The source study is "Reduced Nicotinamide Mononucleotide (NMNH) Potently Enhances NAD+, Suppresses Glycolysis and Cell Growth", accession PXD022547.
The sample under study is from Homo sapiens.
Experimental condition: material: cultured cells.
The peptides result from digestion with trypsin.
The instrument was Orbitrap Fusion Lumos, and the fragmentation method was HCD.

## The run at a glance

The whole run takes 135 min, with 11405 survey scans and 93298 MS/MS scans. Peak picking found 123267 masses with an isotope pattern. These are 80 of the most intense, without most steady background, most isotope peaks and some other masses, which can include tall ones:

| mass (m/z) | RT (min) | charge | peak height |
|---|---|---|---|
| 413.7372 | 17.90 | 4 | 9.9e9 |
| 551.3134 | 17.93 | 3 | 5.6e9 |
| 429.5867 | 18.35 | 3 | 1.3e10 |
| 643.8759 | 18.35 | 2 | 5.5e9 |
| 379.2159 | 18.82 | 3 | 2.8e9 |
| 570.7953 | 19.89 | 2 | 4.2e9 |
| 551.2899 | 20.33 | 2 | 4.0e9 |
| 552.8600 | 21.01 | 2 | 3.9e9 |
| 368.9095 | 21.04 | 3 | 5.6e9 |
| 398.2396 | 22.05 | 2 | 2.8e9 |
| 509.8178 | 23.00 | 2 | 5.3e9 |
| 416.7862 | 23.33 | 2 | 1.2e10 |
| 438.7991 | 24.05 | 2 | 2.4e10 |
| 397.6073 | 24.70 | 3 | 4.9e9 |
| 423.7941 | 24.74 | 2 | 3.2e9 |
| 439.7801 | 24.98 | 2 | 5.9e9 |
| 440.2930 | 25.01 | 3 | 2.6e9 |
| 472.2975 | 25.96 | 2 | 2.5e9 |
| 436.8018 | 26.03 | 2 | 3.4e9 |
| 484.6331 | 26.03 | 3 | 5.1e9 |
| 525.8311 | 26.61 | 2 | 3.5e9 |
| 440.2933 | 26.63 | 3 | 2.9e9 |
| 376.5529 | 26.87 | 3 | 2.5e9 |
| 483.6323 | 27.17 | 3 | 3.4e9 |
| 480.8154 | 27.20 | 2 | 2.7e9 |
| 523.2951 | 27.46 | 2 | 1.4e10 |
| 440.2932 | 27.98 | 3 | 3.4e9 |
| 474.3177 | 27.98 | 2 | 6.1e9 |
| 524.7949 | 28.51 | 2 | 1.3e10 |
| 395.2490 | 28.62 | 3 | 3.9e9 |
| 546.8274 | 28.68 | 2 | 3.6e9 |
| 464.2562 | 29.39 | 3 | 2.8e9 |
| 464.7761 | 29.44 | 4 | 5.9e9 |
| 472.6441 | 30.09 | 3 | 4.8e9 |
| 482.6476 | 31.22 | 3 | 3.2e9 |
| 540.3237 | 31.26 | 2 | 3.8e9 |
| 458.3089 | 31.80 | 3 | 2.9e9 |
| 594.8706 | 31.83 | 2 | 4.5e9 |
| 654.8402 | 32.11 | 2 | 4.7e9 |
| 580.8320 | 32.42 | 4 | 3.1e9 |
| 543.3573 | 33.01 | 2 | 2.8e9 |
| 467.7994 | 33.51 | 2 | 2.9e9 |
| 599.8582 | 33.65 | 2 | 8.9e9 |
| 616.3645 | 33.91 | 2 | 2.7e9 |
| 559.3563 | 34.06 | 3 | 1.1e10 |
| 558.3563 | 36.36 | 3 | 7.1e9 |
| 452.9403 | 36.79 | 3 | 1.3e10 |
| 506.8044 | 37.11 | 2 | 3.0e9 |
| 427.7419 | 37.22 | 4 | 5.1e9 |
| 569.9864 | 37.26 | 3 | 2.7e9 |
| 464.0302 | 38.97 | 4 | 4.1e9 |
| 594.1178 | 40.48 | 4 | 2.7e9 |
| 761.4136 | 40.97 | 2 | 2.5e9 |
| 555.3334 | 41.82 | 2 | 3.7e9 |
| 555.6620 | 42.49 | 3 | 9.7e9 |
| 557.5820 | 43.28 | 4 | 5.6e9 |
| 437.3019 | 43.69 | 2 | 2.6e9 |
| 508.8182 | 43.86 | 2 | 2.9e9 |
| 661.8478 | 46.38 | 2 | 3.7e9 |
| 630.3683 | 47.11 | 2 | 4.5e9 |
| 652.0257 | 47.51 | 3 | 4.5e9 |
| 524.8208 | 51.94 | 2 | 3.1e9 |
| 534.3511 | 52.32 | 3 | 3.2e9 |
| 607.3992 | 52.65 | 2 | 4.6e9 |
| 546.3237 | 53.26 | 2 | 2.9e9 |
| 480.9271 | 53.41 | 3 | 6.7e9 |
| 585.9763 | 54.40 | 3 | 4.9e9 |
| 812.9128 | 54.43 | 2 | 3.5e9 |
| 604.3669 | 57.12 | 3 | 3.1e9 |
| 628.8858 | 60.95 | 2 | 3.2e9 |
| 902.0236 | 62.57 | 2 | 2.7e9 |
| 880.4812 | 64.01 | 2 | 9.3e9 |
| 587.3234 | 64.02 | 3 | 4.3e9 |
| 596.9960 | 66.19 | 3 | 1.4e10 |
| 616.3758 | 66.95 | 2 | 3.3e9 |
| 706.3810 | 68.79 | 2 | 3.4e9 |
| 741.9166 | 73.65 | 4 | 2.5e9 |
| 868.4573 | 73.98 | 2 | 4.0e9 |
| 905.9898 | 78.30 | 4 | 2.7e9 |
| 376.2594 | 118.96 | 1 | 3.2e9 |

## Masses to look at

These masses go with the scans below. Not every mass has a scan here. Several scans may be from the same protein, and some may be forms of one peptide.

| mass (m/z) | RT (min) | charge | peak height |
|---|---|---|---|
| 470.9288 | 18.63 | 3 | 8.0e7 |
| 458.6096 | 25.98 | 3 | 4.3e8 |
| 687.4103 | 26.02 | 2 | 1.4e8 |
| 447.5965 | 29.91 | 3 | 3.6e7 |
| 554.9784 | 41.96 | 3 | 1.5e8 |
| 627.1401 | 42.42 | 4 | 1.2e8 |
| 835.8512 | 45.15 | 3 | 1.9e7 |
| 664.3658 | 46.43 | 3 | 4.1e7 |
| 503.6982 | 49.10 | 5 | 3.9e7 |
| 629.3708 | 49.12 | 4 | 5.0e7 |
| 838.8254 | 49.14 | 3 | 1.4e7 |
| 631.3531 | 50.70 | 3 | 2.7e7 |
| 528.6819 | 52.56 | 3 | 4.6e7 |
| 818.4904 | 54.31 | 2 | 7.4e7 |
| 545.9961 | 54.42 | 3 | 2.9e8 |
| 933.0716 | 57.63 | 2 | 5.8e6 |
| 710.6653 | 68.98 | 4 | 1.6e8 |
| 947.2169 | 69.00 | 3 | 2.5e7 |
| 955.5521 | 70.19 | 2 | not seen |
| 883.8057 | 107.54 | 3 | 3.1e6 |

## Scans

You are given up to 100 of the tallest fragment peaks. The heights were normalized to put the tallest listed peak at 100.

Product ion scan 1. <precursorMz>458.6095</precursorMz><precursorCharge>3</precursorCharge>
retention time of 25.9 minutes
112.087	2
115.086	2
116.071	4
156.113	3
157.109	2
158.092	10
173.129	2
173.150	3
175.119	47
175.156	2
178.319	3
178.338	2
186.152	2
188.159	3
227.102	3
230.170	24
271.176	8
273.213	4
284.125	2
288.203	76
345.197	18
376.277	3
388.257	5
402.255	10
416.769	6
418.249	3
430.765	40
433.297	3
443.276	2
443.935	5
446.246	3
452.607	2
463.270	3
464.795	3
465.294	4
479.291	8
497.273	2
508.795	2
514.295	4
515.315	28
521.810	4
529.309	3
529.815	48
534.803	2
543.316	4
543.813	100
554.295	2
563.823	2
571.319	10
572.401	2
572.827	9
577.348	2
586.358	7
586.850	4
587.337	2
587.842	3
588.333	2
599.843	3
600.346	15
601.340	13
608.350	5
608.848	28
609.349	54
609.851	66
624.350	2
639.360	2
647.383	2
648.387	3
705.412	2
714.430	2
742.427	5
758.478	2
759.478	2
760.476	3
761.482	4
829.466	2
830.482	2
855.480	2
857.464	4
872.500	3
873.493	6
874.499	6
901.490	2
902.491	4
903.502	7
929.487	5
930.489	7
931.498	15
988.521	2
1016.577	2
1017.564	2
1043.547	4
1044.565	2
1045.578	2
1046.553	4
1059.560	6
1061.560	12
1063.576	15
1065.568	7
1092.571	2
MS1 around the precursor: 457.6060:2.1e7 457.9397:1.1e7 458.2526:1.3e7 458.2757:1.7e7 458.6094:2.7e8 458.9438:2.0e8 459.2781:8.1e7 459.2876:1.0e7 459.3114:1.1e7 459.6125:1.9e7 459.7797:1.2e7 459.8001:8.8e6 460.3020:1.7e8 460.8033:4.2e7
Annotation:
112.087  imm(R-17)
157.109  y1-18
158.092  y1-17
175.119  y1
227.102  int. PE
230.170  whole tag
271.176  y2-17
284.125  int. GPE
288.203  y2
345.197  b1
402.255  b3^2
418.249  a2
430.765  b4^2
446.246  b2
452.607  precursor-18^3
464.795  y6^2
479.291  b5^2
497.273  y4-17
514.295  y4
515.315  y7^2
534.803  b6-18^2
543.813  b6^2
554.295  y5-17
571.319  y5
Candidate: [TMT6plex]-DTK[TMT6plex]GPEIR, probability 0.99
From: Pyruvate kinase PKM (PKM, P14618) (or a close relative)

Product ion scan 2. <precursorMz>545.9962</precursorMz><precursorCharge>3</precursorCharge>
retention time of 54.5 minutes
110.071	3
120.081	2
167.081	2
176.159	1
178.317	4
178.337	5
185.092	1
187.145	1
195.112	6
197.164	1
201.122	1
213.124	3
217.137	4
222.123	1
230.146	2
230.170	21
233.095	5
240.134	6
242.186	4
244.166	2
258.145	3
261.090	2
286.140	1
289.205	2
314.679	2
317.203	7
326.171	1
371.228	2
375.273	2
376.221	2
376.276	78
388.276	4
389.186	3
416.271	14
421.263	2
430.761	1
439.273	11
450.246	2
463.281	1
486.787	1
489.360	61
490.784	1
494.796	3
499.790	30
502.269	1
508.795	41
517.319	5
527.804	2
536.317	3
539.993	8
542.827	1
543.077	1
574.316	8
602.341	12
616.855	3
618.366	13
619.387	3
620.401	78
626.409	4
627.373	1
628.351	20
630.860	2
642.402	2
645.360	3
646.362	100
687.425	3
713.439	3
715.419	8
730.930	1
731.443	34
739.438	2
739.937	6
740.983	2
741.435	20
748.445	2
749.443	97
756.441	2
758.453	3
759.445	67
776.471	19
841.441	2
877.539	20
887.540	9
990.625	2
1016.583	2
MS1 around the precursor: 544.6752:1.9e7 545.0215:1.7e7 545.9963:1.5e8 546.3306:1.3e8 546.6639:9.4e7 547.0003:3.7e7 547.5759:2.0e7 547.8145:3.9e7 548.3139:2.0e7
Annotation:
230.170  whole tag
233.095  int. EM-28
261.090  int. EM
376.276  y1
489.360  y2
499.790  b7-18^2
508.795  b7^2
539.993  precursor-18^3
574.316  b8^2
620.401  y3
630.860  b9^2
749.443  y4
887.540  b6
1016.583  b7
Candidate: SVETLK[TMT6plex]EMIK[TMT6plex], probability 0.25
From: Pyruvate kinase PKM (PKM, P14618), if the peptide is right

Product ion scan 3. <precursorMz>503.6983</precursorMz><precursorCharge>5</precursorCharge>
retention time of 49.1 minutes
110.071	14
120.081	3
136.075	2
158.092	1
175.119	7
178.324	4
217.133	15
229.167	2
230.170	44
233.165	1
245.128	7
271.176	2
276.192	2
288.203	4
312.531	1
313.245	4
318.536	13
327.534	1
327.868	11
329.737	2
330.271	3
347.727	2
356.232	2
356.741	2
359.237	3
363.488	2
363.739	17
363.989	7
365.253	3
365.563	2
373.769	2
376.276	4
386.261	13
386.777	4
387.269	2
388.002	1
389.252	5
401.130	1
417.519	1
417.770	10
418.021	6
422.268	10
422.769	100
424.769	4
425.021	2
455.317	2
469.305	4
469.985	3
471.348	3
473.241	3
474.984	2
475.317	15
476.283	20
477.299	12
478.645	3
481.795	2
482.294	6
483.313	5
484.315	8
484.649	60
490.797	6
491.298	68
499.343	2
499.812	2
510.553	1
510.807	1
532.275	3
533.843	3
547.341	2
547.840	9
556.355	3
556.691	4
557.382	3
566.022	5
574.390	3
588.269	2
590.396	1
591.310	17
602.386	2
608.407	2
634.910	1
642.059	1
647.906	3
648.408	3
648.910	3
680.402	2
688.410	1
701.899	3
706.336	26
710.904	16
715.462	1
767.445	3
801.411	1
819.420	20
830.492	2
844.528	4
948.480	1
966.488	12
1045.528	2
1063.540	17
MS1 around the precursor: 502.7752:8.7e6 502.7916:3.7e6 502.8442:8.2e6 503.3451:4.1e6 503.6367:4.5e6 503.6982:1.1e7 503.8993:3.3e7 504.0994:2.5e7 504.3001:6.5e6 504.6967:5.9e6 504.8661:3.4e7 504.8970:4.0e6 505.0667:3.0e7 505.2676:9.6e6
Annotation:
110.071  imm(H)
120.081  imm(F)
158.092  y1-17
175.119  y1
217.133  int. PF-28
230.170  whole tag
245.128  int. PF
271.176  y2-17
288.203  y2
327.868  b5^3
329.737  b2^2
356.741  b3-17^2
365.253  b3^2
365.563  b6^3
389.252  y3
422.769  b4^2
455.317  int. K[TMT6plex]P
471.348  int. LK[TMT6plex]
473.241  int. PFLD
476.283  y4
482.294  b5-18^2
484.649  b7^3
491.298  b5^2
532.275  y9^2
547.840  b6^2
566.022  b9^3
588.269  int. PFLDD
591.310  y5
602.386  int. K[TMT6plex]PF
608.407  int. HLK[TMT6plex]
642.059  b11^3
680.402  b12^3
701.899  y10-18^2
706.336  y6
710.904  y10^2
767.445  y11^2
801.411  y7-18
819.420  y7
844.528  b4
948.480  y8-18
966.488  y8
1045.528  y9-18
1063.540  y9
Candidate: [TMT6plex]-K[TMT6plex]AADHLK[TMT6plex]PFLDDSTLR, probability 0.99
From: U4/U6 small nuclear ribonucleoprotein Prp3 (PRPF3, O43395)

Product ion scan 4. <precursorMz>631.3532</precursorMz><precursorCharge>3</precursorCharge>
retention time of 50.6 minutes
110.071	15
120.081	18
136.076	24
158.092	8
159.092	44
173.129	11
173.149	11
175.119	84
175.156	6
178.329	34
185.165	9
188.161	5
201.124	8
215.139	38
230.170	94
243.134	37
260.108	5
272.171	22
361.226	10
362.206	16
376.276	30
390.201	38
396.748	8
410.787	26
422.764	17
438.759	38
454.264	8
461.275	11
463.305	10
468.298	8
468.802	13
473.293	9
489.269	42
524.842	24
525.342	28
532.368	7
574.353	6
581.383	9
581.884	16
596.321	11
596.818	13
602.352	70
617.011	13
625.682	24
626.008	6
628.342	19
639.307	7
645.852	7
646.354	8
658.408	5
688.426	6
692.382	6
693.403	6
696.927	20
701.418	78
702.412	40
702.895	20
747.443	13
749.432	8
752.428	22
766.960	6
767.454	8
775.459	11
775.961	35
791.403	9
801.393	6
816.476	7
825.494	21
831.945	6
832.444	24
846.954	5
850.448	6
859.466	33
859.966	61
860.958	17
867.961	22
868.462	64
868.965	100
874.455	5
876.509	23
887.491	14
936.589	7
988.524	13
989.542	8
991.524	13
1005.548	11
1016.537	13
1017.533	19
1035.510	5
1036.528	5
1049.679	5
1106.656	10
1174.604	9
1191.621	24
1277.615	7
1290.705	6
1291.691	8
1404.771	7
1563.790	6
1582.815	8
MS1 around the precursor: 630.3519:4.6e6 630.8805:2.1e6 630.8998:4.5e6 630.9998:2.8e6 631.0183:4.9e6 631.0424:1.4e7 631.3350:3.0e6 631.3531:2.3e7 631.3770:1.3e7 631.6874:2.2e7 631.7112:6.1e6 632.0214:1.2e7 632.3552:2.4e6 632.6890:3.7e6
Annotation:
158.092  y1-17
159.092  imm(W)
175.119  y1
230.170  whole tag
362.206  a1
390.201  b1
438.759  y6^2
461.275  a2
489.269  b2
574.353  a3
596.321  y8^2
596.818  y8^2 iso1
602.352  b3
625.682  precursor-17^3
645.852  y9^2
646.354  y9^2 iso1
701.418  b4
859.466  b11^2
859.966  b11^2 iso1
876.509  y6
887.491  b5
988.524  y7-17
1005.548  y7
1016.537  b6
1174.604  b8
1191.621  y8
1290.705  y9
Candidate: [TMT6plex]-C[Carbamidomethyl]VLVWEGTAK[TMT6plex]DR, probability 0.99
From: U4/U6 small nuclear ribonucleoprotein Prp3 (PRPF3, O43395)

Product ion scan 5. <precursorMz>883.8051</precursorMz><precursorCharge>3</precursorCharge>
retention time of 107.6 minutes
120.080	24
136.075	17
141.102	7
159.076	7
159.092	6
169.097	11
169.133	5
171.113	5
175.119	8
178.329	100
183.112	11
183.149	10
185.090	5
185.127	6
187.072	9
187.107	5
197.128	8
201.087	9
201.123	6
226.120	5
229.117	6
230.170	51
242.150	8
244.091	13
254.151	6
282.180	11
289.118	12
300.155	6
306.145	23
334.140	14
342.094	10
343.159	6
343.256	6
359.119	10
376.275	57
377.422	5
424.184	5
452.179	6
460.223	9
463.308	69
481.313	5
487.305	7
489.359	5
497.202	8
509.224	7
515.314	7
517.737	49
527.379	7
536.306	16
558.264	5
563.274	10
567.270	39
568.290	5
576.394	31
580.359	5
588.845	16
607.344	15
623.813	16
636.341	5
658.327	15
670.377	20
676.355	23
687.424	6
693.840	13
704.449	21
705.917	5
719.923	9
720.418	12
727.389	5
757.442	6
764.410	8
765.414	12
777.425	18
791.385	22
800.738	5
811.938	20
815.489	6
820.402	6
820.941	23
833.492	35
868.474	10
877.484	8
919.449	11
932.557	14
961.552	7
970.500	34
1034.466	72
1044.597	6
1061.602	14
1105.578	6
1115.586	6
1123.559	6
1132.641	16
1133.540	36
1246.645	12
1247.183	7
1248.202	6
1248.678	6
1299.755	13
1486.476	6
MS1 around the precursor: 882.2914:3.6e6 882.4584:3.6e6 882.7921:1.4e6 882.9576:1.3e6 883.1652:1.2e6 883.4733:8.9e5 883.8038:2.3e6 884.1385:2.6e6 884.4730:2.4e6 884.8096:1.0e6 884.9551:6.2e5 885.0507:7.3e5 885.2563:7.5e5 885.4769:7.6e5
Annotation:
230.170  whole tag
300.155  int. AEV
343.159  int. QDV
359.119  int. DQD
376.275  y1
463.308  y2
563.274  b3
576.394  y3
676.355  b4
687.424  y4-17
704.449  y4
791.385  b5
815.489  y5-18
833.492  y5
919.449  b6
932.557  y6
1034.466  b7
1061.602  y7
1132.641  y8
1133.540  b8
1299.755  y10-17
Candidate: [TMT6plex]-AM[Oxidation]DLDQDVLSALAEVEQLSK[TMT6plex], probability 0.99
From: Laminin subunit beta-1 (LAMB1, P07942)

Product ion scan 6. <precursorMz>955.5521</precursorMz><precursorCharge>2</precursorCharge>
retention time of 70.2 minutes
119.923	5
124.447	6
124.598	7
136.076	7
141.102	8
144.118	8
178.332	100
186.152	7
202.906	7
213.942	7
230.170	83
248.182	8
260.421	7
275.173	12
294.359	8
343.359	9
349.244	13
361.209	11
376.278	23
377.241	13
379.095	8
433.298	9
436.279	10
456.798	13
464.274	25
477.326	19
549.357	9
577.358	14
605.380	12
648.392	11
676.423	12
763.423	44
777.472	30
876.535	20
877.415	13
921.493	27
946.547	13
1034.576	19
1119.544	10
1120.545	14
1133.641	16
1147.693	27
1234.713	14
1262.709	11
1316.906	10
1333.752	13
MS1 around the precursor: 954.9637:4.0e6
Annotation:
230.170  whole tag
349.244  a1
376.278  y1
377.241  b1
436.279  a2
464.274  b2
477.326  y2
549.357  a3
577.358  b3
605.380  y3
648.392  b4
676.423  y4
763.423  b5
777.472  y5
876.535  y6
921.493  b7
946.547  precursor-18^2
1034.576  b8
1133.641  b9
1147.693  y9
1262.709  y10
1333.752  y11
Candidate: [TMT6plex]-FSLADGTIVTAQTK[TMT6plex], probability 0.99
From: Nuclear receptor coactivator 3 (NCOA3, Q9Y6Q9)

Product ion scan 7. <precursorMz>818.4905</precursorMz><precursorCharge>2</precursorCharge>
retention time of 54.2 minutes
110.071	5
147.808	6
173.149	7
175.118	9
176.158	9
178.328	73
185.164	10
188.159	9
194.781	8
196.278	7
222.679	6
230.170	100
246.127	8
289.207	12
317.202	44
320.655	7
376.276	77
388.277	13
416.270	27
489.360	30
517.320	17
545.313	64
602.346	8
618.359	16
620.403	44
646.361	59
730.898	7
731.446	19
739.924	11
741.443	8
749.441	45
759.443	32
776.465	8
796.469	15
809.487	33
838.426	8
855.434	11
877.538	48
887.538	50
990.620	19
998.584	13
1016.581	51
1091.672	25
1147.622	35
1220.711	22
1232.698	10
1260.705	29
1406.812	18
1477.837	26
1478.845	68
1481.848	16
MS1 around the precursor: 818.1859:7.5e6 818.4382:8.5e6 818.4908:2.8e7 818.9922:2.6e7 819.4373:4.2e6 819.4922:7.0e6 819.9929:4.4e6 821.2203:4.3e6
Annotation:
230.170  whole tag
376.276  y1
489.360  y2
620.403  y3
749.441  y4
809.487  precursor-18^2
887.538  b6
1016.581  b7
1147.622  b8
1260.705  b9
Candidate: SVETLK[TMT6plex]EMIK[TMT6plex], probability 0.55
From: Pyruvate kinase PKM (PKM, P14618), if the peptide is right

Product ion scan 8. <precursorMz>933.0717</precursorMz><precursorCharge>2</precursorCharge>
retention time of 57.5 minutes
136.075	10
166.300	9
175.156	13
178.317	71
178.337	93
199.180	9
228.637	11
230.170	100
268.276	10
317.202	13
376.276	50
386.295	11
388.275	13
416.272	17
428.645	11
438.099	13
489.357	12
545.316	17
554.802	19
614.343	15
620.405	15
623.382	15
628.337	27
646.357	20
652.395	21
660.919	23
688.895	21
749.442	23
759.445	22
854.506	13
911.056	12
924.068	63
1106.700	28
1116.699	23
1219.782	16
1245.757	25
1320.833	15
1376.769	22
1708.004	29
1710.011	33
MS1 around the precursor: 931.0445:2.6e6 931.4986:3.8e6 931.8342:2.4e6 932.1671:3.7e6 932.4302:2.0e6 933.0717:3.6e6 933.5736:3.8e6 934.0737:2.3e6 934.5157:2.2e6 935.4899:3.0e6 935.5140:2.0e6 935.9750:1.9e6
Annotation:
230.170  whole tag
317.202  b1
376.276  y1
388.275  a2
416.272  b2
489.357  y2
545.316  b3
620.405  y3
623.382  b7^2
646.357  b4
652.395  y7-17^2
660.919  y7^2
688.895  b8^2
749.442  y4
759.445  b5
924.068  precursor-18^2
1106.700  y5
1116.699  b6
1219.782  y6
1245.757  b7
1320.833  y7
1376.769  b8
Candidate: [TMT6plex]-SVETLK[TMT6plex]EMIK[TMT6plex], probability 0.99
From: Pyruvate kinase PKM (PKM, P14618)

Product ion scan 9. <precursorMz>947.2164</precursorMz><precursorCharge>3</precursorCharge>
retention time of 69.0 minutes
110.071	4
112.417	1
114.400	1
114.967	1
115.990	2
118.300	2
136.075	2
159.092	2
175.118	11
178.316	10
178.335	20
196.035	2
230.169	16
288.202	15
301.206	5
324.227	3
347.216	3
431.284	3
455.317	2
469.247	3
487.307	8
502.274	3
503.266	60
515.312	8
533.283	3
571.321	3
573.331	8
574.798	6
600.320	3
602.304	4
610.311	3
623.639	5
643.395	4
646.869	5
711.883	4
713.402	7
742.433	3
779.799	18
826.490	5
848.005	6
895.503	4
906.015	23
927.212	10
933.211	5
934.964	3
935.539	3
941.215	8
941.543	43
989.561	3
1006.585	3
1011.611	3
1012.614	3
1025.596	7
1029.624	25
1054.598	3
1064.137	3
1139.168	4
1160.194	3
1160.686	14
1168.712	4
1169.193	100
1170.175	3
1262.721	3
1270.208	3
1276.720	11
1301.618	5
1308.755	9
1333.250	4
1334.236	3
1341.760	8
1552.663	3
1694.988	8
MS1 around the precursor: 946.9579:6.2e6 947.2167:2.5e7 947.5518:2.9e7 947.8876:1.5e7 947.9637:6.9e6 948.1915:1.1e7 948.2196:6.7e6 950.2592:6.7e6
Compared with scan 1, the neutral mass is about 1465.82 Da heavier. Recurring here: scan 1's y1, y2, y5 and y7^2. Shifted by that mass, divided by the ion's charge: scan 1's b6^2 to 1276.720 (b20^2 here).
Annotation:
136.075  imm(Y)
175.118  y1
230.169  whole tag
288.202  y2
301.206  b1
324.227  int. PIL
503.266  b3
515.312  y7^2
571.321  y5
573.331  b8^2
600.320  b4
643.395  int. PILYR
713.402  b5
779.799  y19^3
826.490  b6
848.005  y14^2
906.015  b15^2
941.215  precursor-18^3
941.543  precursor-17^3
989.561  b7
1011.611  y7-18
1012.614  y7-17
1029.624  y7
1064.137  y17^2
1160.194  y19-18^2
1160.686  y19-17^2
1169.193  y19^2
1270.208  y21^2
1276.720  b20^2
1333.250  b21^2
1341.760  b10
1694.988  y14
Candidate: [TMT6plex]-ASDPILYRPVAVALDTK[TMT6plex]GPEIR, probability 0.99
From: Pyruvate kinase PKM (PKM, P14618)

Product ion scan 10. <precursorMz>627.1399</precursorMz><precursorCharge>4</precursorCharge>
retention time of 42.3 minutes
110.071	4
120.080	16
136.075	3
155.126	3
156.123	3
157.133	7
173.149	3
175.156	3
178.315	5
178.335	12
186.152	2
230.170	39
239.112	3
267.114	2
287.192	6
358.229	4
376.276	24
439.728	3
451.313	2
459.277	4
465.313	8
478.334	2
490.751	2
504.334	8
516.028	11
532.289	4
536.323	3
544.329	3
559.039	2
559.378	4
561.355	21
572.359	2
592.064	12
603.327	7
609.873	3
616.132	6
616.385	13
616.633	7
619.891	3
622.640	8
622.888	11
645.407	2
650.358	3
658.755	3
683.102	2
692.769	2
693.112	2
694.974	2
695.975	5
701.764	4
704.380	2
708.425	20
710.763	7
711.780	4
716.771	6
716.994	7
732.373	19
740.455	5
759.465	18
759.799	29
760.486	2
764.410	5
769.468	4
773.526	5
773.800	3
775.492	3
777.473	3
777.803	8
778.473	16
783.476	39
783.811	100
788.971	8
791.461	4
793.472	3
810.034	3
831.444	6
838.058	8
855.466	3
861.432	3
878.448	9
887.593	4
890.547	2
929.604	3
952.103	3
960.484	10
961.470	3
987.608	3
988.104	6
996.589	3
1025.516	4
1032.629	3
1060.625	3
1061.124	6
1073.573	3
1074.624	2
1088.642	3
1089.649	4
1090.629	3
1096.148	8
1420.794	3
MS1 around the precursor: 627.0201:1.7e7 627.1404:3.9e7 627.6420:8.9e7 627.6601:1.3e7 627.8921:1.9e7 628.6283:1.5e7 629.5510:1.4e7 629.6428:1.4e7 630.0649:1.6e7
Annotation:
230.170  whole tag
287.192  b1
376.276  y1
478.334  y7^3
516.028  y8^3
532.289  b4
559.039  y9^3
559.378  y9^3 iso1
592.064  y10^3
603.327  b5
622.640  precursor-18^4
622.888  precursor-17^4
658.755  y12^3
704.380  a6
710.763  b15^3
716.994  y7^2
732.373  b6
740.455  y15^3
773.526  y8^2
831.444  b7
838.058  y9^2
887.593  y10^2
952.103  y11^2
960.484  b8
1073.573  b9
Candidate: [TMT6plex]-GSGTAEVELK[TMT6plex]K[TMT6plex]GATLK[TMT6plex], probability 0.99
From: Pyruvate kinase PKM (PKM, P14618)

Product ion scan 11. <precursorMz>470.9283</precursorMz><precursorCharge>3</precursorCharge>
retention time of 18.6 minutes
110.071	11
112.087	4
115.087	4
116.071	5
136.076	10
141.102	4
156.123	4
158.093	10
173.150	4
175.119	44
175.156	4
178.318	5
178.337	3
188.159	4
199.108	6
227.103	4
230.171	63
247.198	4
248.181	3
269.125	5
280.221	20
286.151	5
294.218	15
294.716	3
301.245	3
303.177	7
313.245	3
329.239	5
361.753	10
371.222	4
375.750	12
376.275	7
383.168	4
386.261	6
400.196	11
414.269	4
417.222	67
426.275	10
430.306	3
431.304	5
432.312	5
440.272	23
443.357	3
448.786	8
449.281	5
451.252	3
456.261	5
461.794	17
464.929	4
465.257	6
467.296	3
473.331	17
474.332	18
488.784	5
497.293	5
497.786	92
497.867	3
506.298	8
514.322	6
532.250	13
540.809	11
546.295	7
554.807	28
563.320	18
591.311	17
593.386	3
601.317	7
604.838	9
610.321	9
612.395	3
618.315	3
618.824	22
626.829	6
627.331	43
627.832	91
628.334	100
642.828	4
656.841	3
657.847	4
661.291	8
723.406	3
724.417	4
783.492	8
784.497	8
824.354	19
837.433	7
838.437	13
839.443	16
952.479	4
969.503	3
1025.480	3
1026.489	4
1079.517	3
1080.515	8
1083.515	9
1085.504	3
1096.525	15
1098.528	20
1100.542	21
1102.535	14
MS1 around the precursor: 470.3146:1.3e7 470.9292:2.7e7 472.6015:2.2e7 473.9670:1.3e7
Annotation:
112.087  imm(R-17)
136.076  imm(Y)
158.093  y1-17
175.119  y1
230.171  whole tag
286.151  y2-17
294.218  b1^2
303.177  y2
375.750  b2^2
400.196  y3-17
417.222  y3
440.272  b3^2
464.929  precursor-18^3
465.257  precursor-17^3
488.784  b4-18^2
497.786  b4^2
532.250  y4
546.295  b5-17^2
554.807  b5^2
610.321  b6-17^2
661.291  y5
824.354  y6
Candidate: [TMT6plex]-K[TMT6plex]YEDNQR, probability 0.99
From: Laminin subunit beta-1 (LAMB1, P07942)

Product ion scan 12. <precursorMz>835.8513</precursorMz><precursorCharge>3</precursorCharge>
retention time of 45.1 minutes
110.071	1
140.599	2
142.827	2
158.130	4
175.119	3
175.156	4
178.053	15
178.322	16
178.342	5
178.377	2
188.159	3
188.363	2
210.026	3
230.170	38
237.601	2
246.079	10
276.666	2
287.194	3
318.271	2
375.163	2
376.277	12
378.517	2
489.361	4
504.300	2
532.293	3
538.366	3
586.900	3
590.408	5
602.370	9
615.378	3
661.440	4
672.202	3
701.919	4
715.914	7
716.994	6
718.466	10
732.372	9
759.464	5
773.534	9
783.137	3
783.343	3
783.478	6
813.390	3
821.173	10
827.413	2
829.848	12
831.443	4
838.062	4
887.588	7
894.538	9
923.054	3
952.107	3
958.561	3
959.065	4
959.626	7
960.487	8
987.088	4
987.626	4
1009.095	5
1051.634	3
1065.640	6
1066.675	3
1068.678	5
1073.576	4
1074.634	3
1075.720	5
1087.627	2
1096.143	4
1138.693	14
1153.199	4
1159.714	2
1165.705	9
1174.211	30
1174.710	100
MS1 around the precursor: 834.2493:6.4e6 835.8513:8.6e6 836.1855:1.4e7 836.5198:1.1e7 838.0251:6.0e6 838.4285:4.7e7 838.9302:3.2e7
The same neutral mass as scan 10, in a different charge state, but 3 min later. Recurring here: that scan's b8, b9, y1, y7^2, y8^2, y9^2, y10^2 and y11^2.
Annotation:
230.170  whole tag
287.194  b1
376.277  y1
489.361  y2
504.300  a4
532.293  b4
538.366  y6^2
590.408  y3
661.440  y4
715.914  b10^2
716.994  y7^2
718.466  y5
732.372  b6
773.534  y8^2
829.848  precursor-18^3
831.443  b7
838.062  y9^2
887.588  y10^2
894.538  b11^2
923.054  b12^2
952.107  y11^2
958.561  b13^2
959.065  b13^2 iso1
960.487  b8
987.626  y12^2
1009.095  b14^2
1065.640  b15^2
1066.675  y14^2
1073.576  b9
1075.720  y6
Candidate: [TMT6plex]-GSGTAEVELK[TMT6plex]K[TMT6plex]GATLK[TMT6plex], probability 0.99
From: Pyruvate kinase PKM (PKM, P14618)

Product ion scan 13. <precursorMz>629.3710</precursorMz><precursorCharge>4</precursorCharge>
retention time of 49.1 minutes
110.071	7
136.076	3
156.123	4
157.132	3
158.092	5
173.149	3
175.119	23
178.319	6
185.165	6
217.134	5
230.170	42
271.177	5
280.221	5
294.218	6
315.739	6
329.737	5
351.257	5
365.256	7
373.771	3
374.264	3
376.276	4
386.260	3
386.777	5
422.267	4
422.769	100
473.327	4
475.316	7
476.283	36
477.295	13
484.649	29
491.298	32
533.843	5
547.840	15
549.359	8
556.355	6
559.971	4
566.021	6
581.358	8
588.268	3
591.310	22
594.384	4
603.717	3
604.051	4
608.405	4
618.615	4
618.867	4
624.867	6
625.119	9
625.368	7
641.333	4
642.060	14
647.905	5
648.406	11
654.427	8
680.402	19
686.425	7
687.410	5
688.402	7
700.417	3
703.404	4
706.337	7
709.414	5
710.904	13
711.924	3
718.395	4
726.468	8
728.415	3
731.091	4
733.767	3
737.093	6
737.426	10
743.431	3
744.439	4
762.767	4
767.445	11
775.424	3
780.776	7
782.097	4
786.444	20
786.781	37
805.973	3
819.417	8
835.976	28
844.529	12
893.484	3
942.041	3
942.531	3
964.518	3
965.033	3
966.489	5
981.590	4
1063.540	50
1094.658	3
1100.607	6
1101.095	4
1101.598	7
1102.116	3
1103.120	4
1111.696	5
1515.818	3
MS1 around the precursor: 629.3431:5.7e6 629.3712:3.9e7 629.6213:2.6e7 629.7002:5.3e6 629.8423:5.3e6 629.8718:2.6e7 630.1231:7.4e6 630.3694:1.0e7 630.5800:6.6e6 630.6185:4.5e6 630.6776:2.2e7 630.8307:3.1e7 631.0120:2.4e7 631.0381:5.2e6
The same neutral mass as scan 3, in a different charge state and at about the same time. Shared peaks include scan 3's y4, y5, y6, y7, y8, y9, y10^2 and y11^2.
Annotation:
110.071  imm(H)
158.092  y1-17
175.119  y1
230.170  whole tag
271.177  y2-17
294.218  b1^2
329.737  b2^2
365.256  b3^2
422.769  b4^2
476.283  y4
484.649  b7^3
491.298  b5^2
547.840  b6^2
566.021  b9^3
588.268  int. PFLDD
591.310  y5
603.717  b10^3
604.051  b10^3 iso1
608.405  int. HLK[TMT6plex]
624.867  precursor-18^4
625.119  precursor-17^4
625.368  precursor-17^4 iso1
642.060  b11^3
680.402  b12^3
706.337  y6
709.414  b13^3
710.904  y10^2
726.468  b7^2
767.445  y11^2
819.417  y7
835.976  y12^2
844.529  b4
893.484  y13^2
964.518  y15^2
966.489  y8
981.590  b5
1063.540  y9
Candidate: [TMT6plex]-K[TMT6plex]AADHLK[TMT6plex]PFLDDSTLR, probability 0.99
From: U4/U6 small nuclear ribonucleoprotein Prp3 (PRPF3, O43395)

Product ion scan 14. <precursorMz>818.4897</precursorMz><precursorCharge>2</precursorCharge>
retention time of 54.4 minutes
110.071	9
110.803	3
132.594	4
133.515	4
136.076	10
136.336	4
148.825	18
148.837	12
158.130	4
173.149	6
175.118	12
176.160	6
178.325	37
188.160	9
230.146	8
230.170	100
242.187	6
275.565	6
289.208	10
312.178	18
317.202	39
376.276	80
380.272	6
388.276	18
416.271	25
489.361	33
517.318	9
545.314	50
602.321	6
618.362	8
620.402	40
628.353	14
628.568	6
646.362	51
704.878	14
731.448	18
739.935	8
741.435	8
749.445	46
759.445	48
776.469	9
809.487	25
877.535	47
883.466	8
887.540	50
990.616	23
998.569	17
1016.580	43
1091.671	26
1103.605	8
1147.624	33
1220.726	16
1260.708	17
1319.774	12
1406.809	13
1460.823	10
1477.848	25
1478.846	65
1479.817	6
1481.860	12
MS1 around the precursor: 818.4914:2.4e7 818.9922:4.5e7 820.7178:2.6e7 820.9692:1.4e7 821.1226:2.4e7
Relative to scan 8, the neutral mass is about 229.16 Da lighter. Recurring here: scan 8's y1, y2, y3 and y4. Moved by the same mass: that scan's b6 to 887.540, b7 to 1016.580, b8 to 1147.624.
Annotation:
230.170  whole tag
376.276  y1
489.361  y2
620.402  y3
749.445  y4
809.487  precursor-18^2
887.540  b6
998.569  b7-18
1016.580  b7
1147.624  b8
1260.708  b9
Candidate: SVETLK[TMT6plex]EMIK[TMT6plex], probability 0.50
From: Pyruvate kinase PKM (PKM, P14618), if the peptide is right

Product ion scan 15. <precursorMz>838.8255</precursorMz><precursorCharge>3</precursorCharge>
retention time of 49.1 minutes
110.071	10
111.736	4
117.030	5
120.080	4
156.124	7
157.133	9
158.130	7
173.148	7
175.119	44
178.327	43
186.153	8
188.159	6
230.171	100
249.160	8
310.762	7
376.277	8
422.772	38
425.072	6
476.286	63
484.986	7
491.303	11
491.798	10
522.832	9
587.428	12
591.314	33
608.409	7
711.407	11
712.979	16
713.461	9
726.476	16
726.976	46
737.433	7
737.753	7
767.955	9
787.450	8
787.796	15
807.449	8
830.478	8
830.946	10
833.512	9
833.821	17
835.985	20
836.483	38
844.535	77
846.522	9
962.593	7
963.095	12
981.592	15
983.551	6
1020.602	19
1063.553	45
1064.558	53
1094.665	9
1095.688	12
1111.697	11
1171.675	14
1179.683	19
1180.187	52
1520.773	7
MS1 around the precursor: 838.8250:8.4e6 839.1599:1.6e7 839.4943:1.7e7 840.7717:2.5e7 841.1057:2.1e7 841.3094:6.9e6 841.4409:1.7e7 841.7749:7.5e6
The same neutral mass as scan 13, in a different charge state and at about the same time. Shared peaks include scan 13's b5, b5^2, b7^2, y1, y4, y5, y9 and y12^2.
Annotation:
110.071  imm(H)
120.080  imm(F)
175.119  y1
230.171  whole tag
422.772  b4^2
476.286  y4
491.303  b5^2
587.428  b1
591.314  y5
608.409  int. HLK[TMT6plex]
726.476  b7^2
835.985  y12^2
836.483  y12^2 iso1
844.535  b4
962.593  b11^2
963.095  b11^2 iso1
981.592  b5
1063.553  y9
1064.558  y9 iso1
1094.665  b6
Candidate: [TMT6plex]-K[TMT6plex]AADHLK[TMT6plex]PFLDDSTLR, probability 0.99
From: U4/U6 small nuclear ribonucleoprotein Prp3 (PRPF3, O43395)

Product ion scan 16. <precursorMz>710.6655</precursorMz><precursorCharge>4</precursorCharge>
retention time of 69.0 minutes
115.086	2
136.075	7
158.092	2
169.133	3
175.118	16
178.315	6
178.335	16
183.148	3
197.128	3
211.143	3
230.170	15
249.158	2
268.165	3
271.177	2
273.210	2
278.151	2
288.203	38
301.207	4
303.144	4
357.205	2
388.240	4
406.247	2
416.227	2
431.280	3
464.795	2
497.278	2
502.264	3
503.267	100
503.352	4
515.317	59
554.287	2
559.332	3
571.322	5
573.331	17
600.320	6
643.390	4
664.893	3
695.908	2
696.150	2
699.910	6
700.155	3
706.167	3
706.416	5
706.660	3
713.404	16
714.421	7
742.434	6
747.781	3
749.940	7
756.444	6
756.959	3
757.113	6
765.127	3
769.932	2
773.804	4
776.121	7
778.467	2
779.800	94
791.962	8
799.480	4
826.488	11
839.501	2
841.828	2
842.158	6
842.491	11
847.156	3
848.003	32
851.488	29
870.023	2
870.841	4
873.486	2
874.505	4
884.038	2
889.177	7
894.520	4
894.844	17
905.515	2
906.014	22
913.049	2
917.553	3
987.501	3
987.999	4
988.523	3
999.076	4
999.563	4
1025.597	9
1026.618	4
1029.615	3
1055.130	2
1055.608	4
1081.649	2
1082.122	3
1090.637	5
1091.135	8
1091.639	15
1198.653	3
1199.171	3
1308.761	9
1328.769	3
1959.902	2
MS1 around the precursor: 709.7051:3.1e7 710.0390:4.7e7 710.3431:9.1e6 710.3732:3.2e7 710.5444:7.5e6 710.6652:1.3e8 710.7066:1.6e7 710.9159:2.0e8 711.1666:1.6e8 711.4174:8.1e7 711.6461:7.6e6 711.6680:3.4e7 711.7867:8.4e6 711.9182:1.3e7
Same neutral mass as scan 9, at another charge and at about the same time. The peaks in common include scan 9's b15^2, y1, y2, y5, y7, y7^2, y14^2 and y19^3.
Annotation:
136.075  imm(Y)
158.092  y1-17
169.133  int. PV-28
175.118  y1
183.148  int. PI-28
197.128  int. PV
211.143  int. PI
230.170  whole tag
268.165  int. PVA
271.177  y2-17
273.210  a1
288.203  y2
301.207  b1
388.240  b2
464.795  y6^2
497.278  y4-17
503.267  b3
515.317  y7^2
554.287  y5-17
571.322  y5
573.331  b8^2
600.320  b4
643.390  int. PILYR
664.893  y10^2
706.167  precursor-18^4
706.416  precursor-17^4
713.404  b5
714.421  y11^2
749.940  y12^2
756.444  b12^2
757.113  b17^3
776.121  b18^3
779.800  y19^3
791.962  b13^2
799.480  y13^2
826.488  b6
839.501  b14-18^2
847.156  y21^3
848.003  y14^2
851.488  b20^3
889.177  b21^3
906.014  b15^2
917.553  y15-17^2
999.076  y16-17^2
1029.615  y7
1055.130  y17-18^2
1055.608  y17-17^2
1328.769  y10
Candidate: [TMT6plex]-ASDPILYRPVAVALDTK[TMT6plex]GPEIR, probability 0.99
From: Pyruvate kinase PKM (PKM, P14618)

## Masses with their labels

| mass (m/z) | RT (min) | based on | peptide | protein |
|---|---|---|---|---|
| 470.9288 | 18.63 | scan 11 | [TMT6plex]-K[TMT6plex]YEDNQR | LAMB1 |
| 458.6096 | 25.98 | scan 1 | [TMT6plex]-DTK[TMT6plex]GPEIR | PKM (or a close relative) |
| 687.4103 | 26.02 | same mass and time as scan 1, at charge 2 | [TMT6plex]-DTK[TMT6plex]GPEIR | PKM (or a close relative) |
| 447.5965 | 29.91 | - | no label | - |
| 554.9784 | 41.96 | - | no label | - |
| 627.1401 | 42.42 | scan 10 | [TMT6plex]-GSGTAEVELK[TMT6plex]K[TMT6plex]GATLK[TMT6plex] | PKM |
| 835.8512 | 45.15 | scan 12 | [TMT6plex]-GSGTAEVELK[TMT6plex]K[TMT6plex]GATLK[TMT6plex] | PKM |
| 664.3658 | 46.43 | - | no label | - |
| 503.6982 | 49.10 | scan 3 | [TMT6plex]-K[TMT6plex]AADHLK[TMT6plex]PFLDDSTLR | PRPF3 |
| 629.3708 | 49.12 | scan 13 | [TMT6plex]-K[TMT6plex]AADHLK[TMT6plex]PFLDDSTLR | PRPF3 |
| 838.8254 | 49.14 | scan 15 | [TMT6plex]-K[TMT6plex]AADHLK[TMT6plex]PFLDDSTLR | PRPF3 |
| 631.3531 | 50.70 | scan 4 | [TMT6plex]-C[Carbamidomethyl]VLVWEGTAK[TMT6plex]DR | PRPF3 |
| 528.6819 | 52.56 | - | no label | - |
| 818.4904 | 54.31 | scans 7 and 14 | SVETLK[TMT6plex]EMIK[TMT6plex] (uncertain) | PKM, if the peptide is right |
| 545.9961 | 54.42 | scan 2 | SVETLK[TMT6plex]EMIK[TMT6plex] (only a guess) | PKM, if the peptide is right |
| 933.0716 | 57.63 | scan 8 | [TMT6plex]-SVETLK[TMT6plex]EMIK[TMT6plex] | PKM |
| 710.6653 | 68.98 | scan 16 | [TMT6plex]-ASDPILYRPVAVALDTK[TMT6plex]GPEIR | PKM |
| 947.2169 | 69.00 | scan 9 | [TMT6plex]-ASDPILYRPVAVALDTK[TMT6plex]GPEIR | PKM |
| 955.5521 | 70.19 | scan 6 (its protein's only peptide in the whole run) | [TMT6plex]-FSLADGTIVTAQTK[TMT6plex] | NCOA3 (rests on one peptide) |
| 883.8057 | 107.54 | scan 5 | [TMT6plex]-AM[Oxidation]DLDQDVLSALAEVEQLSK[TMT6plex] | LAMB1 |

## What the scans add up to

- Scans 1, 8, 9, 10, 12 and 16: 4 peptides of Pyruvate kinase PKM (PKM, P14618). These scans cover residues 57-66, 99-120 and 126-141 of its 531 residues. 1 of the peptides could also come from a close relative. Scans 2, 7 and 14 may belong here too.
- Scans 3, 4, 13 and 15: 2 peptides of U4/U6 small nuclear ribonucleoprotein Prp3 (PRPF3, O43395). These scans cover residues 46-61 and 630-641 of its 683 residues.
- Scans 5 and 11: 2 peptides of Laminin subunit beta-1 (LAMB1, P07942). These scans cover residues 1444-1463 and 1746-1752 of its 1786 residues.